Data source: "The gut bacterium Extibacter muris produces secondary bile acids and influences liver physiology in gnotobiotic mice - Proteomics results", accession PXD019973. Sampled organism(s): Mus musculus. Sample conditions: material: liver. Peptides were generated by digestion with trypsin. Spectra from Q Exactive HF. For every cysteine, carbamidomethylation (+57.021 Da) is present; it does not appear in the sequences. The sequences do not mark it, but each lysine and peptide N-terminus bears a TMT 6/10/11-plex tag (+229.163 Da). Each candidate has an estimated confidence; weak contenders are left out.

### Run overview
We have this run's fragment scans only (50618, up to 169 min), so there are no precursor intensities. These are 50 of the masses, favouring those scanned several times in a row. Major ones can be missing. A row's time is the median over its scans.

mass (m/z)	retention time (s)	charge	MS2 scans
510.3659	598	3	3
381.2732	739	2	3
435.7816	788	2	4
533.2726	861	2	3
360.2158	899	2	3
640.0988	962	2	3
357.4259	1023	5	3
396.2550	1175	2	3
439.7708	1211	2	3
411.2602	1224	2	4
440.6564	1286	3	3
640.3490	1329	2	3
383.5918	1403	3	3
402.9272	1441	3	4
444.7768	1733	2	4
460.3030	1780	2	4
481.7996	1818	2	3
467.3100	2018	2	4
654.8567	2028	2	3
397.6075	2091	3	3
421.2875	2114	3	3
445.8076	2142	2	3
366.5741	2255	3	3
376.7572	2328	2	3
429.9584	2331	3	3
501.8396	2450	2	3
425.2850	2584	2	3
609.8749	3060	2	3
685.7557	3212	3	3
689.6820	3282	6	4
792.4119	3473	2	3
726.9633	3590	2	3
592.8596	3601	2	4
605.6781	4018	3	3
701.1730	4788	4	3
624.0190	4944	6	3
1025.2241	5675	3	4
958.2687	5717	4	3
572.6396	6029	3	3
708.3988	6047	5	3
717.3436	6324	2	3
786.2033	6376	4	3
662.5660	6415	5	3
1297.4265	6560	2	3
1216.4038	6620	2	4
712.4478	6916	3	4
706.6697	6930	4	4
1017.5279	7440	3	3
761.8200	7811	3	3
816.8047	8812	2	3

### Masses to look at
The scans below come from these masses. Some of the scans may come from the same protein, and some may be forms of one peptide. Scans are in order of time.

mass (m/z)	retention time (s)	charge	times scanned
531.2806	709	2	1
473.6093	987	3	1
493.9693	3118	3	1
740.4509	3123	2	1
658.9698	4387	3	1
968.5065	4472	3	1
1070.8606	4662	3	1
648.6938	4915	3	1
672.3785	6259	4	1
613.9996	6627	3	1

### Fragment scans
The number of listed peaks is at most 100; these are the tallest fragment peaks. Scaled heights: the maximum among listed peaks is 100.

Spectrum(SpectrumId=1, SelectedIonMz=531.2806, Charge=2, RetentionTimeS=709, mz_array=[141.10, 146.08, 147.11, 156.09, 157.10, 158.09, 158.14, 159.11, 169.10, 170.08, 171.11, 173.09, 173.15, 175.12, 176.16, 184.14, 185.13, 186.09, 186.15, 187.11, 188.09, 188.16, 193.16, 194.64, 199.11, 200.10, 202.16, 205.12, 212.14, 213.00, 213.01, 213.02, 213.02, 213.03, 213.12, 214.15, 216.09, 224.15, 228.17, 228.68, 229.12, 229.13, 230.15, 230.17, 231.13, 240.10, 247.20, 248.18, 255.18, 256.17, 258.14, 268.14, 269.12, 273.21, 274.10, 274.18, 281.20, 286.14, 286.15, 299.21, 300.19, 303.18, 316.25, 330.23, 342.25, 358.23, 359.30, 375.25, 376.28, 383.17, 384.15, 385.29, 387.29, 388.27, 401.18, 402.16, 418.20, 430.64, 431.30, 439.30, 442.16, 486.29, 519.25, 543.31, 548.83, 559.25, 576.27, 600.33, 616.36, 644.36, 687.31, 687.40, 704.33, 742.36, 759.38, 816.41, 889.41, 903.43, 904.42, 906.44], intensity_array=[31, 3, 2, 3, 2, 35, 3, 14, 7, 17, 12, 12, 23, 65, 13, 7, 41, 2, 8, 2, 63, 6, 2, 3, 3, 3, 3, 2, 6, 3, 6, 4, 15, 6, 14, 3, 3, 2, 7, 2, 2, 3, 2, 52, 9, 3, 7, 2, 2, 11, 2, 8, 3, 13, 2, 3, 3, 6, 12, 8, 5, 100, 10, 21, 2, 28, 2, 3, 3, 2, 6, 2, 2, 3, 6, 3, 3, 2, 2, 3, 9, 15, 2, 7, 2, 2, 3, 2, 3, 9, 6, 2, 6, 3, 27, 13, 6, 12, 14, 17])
Top candidate: QQGTDGAR (99%)
Annotated peaks:
175.12  y1
303.18  y3
418.20  y4
519.25  y5
576.27  y6
704.33  y7
358.23  b1
486.29  b2
543.31  b3
644.36  b4
759.38  b5
816.41  b6
158.09  y1-NH3
229.13  y2-NH3
286.15  y3-NH3
401.18  y4-NH3
559.25  y6-NH3
687.31  y7-NH3
742.36  b5-NH3
330.23  a1
616.36  a4
274.10  internal GTD
402.16  internal QGTD
230.17  cleaved tag

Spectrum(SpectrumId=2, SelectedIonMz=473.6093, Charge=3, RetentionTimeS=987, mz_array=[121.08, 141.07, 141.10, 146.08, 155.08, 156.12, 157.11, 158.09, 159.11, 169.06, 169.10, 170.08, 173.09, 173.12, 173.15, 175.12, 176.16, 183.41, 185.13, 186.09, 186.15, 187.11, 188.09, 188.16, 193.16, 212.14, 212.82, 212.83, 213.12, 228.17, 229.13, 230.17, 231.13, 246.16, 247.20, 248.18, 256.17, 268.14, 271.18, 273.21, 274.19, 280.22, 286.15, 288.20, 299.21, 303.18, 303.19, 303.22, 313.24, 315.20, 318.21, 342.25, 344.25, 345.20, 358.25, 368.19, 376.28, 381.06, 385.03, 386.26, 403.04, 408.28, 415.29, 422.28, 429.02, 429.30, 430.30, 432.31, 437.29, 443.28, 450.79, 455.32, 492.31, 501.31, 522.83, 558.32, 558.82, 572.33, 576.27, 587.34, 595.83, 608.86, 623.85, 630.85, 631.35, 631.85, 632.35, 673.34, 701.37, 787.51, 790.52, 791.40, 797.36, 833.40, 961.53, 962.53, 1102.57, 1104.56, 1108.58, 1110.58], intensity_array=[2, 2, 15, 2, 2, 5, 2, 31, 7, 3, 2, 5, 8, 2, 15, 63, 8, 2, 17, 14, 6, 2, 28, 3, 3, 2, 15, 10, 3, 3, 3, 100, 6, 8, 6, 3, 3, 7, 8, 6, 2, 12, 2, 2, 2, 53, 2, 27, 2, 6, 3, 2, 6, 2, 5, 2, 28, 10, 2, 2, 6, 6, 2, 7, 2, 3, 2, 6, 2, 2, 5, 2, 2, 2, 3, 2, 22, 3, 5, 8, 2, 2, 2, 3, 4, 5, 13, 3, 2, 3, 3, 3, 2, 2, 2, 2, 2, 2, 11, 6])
Against scan 1, this peptide measures about 357.26 Da heavier. Shared peaks include scan 1's y1, y3 and y6.
Top candidate: KQQGTDGAR (99%)
Annotated peaks:
175.12  y1
246.16  y2
303.18  y3
576.27  y6
358.25  b2²⁺
422.28  b3²⁺
450.79  b4²⁺
501.31  b5²⁺
558.82  b6²⁺
587.34  b7²⁺
157.11  y1-H2O
158.09  y1-NH3
229.13  y2-NH3
286.15  y3-NH3
492.31  b5-H2O²⁺
230.17  cleaved tag

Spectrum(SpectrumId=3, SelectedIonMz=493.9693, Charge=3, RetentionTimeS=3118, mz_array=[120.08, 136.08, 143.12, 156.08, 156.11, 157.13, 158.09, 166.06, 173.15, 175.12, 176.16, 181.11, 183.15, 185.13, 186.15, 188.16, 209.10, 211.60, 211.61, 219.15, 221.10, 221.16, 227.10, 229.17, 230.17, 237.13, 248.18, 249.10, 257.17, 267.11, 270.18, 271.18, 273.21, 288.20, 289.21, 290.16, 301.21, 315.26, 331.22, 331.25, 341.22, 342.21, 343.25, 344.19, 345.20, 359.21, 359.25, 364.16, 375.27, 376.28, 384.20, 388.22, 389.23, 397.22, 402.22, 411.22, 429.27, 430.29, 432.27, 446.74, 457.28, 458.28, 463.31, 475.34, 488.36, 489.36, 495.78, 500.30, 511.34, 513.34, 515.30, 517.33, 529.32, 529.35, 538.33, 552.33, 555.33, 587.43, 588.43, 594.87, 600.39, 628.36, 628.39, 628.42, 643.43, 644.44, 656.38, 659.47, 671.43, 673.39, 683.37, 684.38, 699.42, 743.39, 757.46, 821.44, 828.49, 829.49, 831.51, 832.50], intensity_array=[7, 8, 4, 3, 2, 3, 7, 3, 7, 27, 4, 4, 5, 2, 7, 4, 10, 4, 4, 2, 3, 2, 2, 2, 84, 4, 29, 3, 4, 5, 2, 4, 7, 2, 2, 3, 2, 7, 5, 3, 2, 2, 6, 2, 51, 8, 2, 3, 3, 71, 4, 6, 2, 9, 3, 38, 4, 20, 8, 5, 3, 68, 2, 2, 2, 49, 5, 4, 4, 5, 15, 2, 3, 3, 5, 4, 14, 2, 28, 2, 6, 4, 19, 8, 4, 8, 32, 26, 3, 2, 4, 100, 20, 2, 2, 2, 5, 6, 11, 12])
Top candidate: DLPEHAVLK (99%)
Annotated peaks:
376.28  y1
489.36  y2
588.43  y3
659.47  y4
345.20  b1
458.28  b2
555.33  b3
684.38  b4
821.44  b5
411.22  b5²⁺
446.74  b6²⁺
359.25  y1-NH3
402.22  b5-H2O²⁺
430.29  a2
656.38  a4
181.11  internal HA-CO
209.10  internal HA
227.10  internal PE
249.10  internal EH-H2O
267.11  internal EH
364.16  internal PEH
230.17  cleaved tag
Probable co-eluting peptide: EVGLAIR [z=2] - y1 175.12, y2 288.20, b3 515.30, y5 529.35, b4 628.39, y6 628.42, b5 699.42

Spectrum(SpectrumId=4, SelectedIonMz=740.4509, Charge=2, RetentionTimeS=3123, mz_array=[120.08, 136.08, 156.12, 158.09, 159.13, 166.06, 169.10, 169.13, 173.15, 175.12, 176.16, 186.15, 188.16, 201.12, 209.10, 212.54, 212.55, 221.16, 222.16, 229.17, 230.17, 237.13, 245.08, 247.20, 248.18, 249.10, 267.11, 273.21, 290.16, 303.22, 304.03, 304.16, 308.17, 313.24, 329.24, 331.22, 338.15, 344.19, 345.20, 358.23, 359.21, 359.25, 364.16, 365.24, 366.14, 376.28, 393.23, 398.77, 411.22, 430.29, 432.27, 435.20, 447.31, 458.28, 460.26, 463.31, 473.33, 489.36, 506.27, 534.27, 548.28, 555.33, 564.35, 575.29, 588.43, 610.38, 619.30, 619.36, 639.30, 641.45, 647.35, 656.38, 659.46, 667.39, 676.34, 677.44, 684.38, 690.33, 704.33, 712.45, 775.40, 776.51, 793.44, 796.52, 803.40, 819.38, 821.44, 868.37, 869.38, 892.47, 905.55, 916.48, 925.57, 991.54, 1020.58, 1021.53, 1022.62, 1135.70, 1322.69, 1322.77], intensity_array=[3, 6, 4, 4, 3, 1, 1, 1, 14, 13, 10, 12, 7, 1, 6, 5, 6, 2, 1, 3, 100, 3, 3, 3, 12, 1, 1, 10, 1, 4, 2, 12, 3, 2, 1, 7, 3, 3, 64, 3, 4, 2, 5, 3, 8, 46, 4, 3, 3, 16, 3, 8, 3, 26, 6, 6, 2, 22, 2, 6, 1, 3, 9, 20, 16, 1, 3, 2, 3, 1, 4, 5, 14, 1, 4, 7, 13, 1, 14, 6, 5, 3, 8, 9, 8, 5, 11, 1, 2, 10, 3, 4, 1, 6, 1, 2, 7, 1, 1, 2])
The same neutral mass as scan 3, at another charge and at about the same time. Recurring here: that scan's b3, b4, b5, b5²⁺, y1, y2, y3 and y4.
Top candidate: DLPEHAVLK (99%)
Annotated peaks:
376.28  y1
489.36  y2
588.43  y3
659.46  y4
796.52  y5
398.77  y5²⁺
925.57  y6
1022.62  y7
1135.70  y8
345.20  b1
458.28  b2
555.33  b3
684.38  b4
821.44  b5
411.22  b5²⁺
892.47  b6
991.54  b7
359.25  y1-NH3
641.45  y4-H2O
430.29  a2
656.38  a4
793.44  a5
308.17  internal HAV
338.15  internal EHA
364.16  internal PEH
435.20  internal PEHA
534.27  internal PEHAV
647.35  internal PEHAVL
230.17  cleaved tag

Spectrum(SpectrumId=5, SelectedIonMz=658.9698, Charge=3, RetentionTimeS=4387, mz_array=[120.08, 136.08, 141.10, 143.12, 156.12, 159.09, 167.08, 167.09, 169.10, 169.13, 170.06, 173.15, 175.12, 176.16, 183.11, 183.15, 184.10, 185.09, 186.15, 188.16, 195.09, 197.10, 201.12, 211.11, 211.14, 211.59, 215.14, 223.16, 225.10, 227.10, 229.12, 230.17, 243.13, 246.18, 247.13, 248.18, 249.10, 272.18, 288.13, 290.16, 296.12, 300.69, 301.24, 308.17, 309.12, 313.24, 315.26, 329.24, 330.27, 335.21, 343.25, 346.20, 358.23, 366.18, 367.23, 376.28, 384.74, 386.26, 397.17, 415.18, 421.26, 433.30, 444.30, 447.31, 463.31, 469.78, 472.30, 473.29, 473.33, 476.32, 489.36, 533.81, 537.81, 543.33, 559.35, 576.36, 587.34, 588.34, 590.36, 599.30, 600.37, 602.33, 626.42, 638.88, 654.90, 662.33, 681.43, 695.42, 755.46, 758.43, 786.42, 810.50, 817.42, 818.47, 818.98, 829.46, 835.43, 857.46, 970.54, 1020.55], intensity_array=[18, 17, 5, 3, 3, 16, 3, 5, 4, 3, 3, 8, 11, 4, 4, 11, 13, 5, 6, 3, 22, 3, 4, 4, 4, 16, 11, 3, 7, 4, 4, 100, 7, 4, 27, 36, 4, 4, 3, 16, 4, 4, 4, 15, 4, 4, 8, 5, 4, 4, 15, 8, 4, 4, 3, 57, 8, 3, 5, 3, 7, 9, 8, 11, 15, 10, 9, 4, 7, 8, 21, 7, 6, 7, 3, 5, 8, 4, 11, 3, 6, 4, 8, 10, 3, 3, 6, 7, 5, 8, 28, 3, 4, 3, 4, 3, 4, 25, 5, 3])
Top candidate: unassigned

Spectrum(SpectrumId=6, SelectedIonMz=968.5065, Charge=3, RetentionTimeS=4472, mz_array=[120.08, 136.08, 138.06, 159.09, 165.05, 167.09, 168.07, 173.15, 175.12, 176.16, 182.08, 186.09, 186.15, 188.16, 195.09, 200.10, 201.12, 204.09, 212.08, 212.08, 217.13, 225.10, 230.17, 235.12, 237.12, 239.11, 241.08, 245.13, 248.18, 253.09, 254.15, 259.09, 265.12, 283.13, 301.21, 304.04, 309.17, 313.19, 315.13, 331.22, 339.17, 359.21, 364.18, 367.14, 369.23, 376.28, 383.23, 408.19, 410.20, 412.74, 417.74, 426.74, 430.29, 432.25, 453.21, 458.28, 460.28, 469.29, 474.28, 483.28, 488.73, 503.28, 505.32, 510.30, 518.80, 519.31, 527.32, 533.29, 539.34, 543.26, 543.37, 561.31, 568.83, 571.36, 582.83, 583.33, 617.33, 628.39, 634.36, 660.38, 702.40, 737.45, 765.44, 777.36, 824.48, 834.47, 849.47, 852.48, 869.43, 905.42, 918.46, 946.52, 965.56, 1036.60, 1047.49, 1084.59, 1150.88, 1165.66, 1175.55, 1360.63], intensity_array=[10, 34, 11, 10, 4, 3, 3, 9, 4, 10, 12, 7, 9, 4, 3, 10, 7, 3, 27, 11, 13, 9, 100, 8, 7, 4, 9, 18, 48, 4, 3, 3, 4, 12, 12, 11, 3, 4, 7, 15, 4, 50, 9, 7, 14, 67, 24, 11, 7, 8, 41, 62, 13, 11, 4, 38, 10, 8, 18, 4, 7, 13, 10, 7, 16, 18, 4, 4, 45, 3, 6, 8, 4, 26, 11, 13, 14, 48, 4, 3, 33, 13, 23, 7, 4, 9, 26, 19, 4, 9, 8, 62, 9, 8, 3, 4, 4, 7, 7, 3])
Top candidate: EVLGHSIAQLNAENDHPFYYK (99%)
Annotated peaks:
376.28  y1
539.34  y2
702.40  y3
849.47  y4
946.52  y5
359.21  b1
458.28  b2
571.36  b3
628.39  b4
765.44  b5
383.23  b5²⁺
852.48  b6
426.74  b6²⁺
965.56  b7
483.28  b7²⁺
1036.60  b8
518.80  b8²⁺
582.83  b9²⁺
834.47  b6-H2O
417.74  b6-H2O²⁺
474.28  b7-H2O²⁺
331.22  a1
430.29  a2
543.37  a3
737.45  a5
824.48  a6
167.09  internal GH-CO
186.09  internal NA
195.09  internal GH
200.10  internal AQ
201.12  internal SI
217.13  internal PF-CO
225.10  internal HS
235.12  internal HP
245.13  internal PF
253.09  internal DH
313.19  internal IAQ
315.13  internal NAE
367.14  internal NDH
408.19  internal PFY
120.08  imm. F
136.08  imm. Y
230.17  cleaved tag
519.31  b8²⁺ iso1
583.33  b9²⁺ iso1

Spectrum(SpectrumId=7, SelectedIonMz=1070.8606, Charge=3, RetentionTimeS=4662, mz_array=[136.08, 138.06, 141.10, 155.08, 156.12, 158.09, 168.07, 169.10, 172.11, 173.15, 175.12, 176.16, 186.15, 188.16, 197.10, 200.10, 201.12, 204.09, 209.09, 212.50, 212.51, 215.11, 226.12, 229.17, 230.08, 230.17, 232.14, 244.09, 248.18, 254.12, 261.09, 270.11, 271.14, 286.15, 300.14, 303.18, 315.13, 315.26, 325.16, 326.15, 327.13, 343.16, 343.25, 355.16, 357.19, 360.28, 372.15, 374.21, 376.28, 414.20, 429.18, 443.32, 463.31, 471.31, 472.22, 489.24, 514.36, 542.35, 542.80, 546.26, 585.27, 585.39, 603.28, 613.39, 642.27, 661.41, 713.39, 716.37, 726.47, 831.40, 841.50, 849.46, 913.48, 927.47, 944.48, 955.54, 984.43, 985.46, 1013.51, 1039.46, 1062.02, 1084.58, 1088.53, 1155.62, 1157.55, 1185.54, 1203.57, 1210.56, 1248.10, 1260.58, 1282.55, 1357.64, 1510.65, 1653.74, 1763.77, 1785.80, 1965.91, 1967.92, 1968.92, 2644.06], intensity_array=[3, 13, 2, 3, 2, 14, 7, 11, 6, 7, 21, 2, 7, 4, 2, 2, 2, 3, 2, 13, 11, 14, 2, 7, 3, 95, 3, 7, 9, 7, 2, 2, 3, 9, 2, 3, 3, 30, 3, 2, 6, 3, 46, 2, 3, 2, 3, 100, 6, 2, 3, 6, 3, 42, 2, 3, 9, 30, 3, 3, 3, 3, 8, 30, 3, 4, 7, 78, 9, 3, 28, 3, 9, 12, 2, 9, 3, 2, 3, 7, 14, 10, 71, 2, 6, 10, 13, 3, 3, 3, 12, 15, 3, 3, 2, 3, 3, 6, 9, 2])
Top candidate: LQAALDNEAGGRPAMEPGN[Deamidated]GSLDLGGDAAGR (99%)
Annotated peaks:
175.12  y1
232.14  y2
303.18  y3
374.21  y4
489.24  y5
546.26  y6
603.28  y7
716.37  y8
831.40  y9
944.48  y10
1088.53  y12
1203.57  y13
1260.58  y14
1357.64  y15
1785.80  y19
1185.54  y25²⁺
343.25  b1
471.31  b2
542.35  b3
613.39  b4
726.47  b5
841.50  b6
955.54  b7
1084.58  b8
1155.62  b9
713.39  b12²⁺
927.47  b16²⁺
1062.02  b19²⁺
1248.10  b23²⁺
158.09  y1-NH3
215.11  y2-NH3
286.15  y3-NH3
357.19  y4-NH3
472.22  y5-NH3
585.27  y7-H2O
315.26  a1
443.32  a2
514.36  a3
585.39  a4
141.10  internal PA-CO
155.08  internal PG
169.10  internal PA
172.11  internal QA-CO
200.10  internal QA
201.12  internal SL
230.08  internal DN
244.09  internal NE
261.09  internal ME
270.11  internal PGN[Deamidated]
271.14  internal QAA
300.14  internal PAM
315.13  internal NEA
327.13  internal PGN[Deamidated]G
343.16  internal LDN
372.15  internal NEAG
414.20  internal ALDN
429.18  internal PAME
230.17  cleaved tag

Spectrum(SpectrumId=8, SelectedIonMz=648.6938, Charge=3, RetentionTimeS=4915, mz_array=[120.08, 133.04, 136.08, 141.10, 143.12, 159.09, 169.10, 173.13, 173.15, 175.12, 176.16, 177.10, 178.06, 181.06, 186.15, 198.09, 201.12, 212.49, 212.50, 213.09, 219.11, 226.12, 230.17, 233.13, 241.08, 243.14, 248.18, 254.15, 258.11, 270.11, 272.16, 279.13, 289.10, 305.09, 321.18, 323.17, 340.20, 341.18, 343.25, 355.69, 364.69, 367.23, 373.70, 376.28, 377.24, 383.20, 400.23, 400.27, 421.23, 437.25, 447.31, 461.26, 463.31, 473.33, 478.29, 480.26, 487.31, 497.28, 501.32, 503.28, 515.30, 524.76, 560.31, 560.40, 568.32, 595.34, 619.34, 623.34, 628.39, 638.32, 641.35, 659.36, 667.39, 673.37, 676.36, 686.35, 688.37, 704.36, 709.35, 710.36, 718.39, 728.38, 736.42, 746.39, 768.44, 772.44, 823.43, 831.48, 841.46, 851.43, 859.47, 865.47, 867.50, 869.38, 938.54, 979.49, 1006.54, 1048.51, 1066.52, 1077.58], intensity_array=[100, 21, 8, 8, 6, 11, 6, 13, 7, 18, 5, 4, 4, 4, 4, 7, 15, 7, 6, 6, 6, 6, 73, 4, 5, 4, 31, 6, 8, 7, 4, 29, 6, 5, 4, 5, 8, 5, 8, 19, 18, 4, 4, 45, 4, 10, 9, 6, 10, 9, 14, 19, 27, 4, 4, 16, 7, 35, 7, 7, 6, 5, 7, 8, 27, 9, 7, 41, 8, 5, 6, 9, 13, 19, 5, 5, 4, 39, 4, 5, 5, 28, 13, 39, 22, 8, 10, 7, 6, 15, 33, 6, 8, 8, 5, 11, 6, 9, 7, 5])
Top candidate: SSGPTSLFAVTVAPPGAR (99%)
Annotated peaks:
175.12  y1
400.23  y4
497.28  y5
568.32  y6
667.39  y7
768.44  y8
867.50  y9
938.54  y10
461.26  b3
659.36  b5
746.39  b6
859.47  b7
1006.54  b8
1077.58  b9
383.20  y4-NH3
480.26  y5-NH3
641.35  b5-H2O
728.38  b6-H2O
841.46  b7-H2O
718.39  a6
831.48  a7
226.12  internal PGA
254.15  internal AVT-H2O
272.16  internal AVT
323.17  internal APPG
120.08  imm. F
230.17  cleaved tag

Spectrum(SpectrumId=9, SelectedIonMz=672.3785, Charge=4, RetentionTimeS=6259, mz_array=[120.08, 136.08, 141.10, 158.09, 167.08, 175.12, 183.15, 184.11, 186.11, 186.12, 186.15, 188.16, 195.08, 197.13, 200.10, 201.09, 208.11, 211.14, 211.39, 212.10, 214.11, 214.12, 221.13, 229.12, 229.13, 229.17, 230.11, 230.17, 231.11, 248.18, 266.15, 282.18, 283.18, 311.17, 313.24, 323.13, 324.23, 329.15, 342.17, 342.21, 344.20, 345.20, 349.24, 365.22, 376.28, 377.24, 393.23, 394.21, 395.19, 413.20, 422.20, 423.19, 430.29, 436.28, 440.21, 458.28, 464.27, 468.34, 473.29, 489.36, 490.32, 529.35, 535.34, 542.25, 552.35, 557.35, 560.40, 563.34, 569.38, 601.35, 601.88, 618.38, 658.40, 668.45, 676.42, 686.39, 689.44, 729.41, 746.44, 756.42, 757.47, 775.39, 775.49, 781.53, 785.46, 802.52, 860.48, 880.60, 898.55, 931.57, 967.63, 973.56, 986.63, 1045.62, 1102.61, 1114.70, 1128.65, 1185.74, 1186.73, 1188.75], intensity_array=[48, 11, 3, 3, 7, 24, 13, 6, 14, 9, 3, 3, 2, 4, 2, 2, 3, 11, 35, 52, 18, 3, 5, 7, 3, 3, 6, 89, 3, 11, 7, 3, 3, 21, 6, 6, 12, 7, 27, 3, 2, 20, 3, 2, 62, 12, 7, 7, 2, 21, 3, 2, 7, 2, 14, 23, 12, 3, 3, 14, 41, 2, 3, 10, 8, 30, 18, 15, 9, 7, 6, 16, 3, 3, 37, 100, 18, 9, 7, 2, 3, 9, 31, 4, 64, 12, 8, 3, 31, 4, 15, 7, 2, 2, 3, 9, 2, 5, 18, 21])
Top candidate: DIVEVLFTQPNVELNQQNK (99%)
Annotated peaks:
376.28  y1
490.32  y2
618.38  y3
746.44  y4
860.48  y5
973.56  y6
1102.61  y7
345.20  b1
458.28  b2
557.35  b3
686.39  b4
785.46  b5
898.55  b6
1045.62  b7
473.29  y2-NH3
729.41  y4-NH3
1128.65  b8-H2O
430.29  a2
529.35  a3
658.40  a4
757.47  a5
311.17  internal PNV
440.21  internal PNVE
120.08  imm. F
230.17  cleaved tag
Probable co-eluting peptide: FSVLVPLLAR [z=2] - y1 175.12, b2 464.27, b3 563.34, y5 569.38, y6 668.45, b4 676.42, b5 775.49, y7 781.53, y8 880.60, y9 967.63

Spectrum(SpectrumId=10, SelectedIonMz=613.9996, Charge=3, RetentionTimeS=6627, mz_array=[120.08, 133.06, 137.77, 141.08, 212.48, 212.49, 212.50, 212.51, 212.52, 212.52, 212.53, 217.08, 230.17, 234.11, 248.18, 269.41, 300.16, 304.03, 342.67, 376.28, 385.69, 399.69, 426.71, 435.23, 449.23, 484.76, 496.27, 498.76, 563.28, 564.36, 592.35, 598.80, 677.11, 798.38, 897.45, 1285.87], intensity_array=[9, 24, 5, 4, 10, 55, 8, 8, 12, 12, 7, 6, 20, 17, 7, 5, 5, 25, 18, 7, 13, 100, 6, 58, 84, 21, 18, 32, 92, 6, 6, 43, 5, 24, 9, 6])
Top candidate: EHMGNVVEALIALTN (99%)
Annotated peaks:
133.06  y1
234.11  y2
496.27  b2
342.67  b4²⁺
798.38  b5
399.69  b5²⁺
897.45  b6
449.23  b6²⁺
498.76  b7²⁺
563.28  b8²⁺
598.80  b9²⁺
217.08  y2-NH3
300.16  internal VEA
230.17  cleaved tag

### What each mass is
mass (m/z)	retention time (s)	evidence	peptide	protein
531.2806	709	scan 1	QQGTDGAR	Ostf1
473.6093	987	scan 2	KQQGTDGAR	Ostf1
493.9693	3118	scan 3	DLPEHAVLK	Hnrnpu
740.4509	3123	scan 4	DLPEHAVLK	Hnrnpu
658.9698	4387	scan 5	not assigned	-
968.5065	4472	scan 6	EVLGHSIAQLNAENDHPFYYK	Kng1
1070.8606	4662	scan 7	LQAALDNEAGGRPAMEPGN[Deamidated]GSLDLGGDAAGR	Hnrnpu
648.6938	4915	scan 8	SSGPTSLFAVTVAPPGAR	Hnrnpu
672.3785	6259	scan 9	DIVEVLFTQPNVELNQQNK	Ostf1
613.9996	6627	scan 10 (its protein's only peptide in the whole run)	EHMGNVVEALIALTN	Hypk (rests on one peptide)

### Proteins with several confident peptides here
- Scans 1, 2 and 9: 3 peptides of Osteoclast-stimulating factor 1 (Ostf1, Q62422). These scans cover residues 120-138 and 192-200 of its 215 residues.
- Scans 3, 4, 7 and 8: 3 peptides of Heterogeneous nuclear ribonucleoprotein U (Hnrnpu, Q8VEK3). These scans cover residues 38-68, 182-199 and 603-611 of its 800 residues.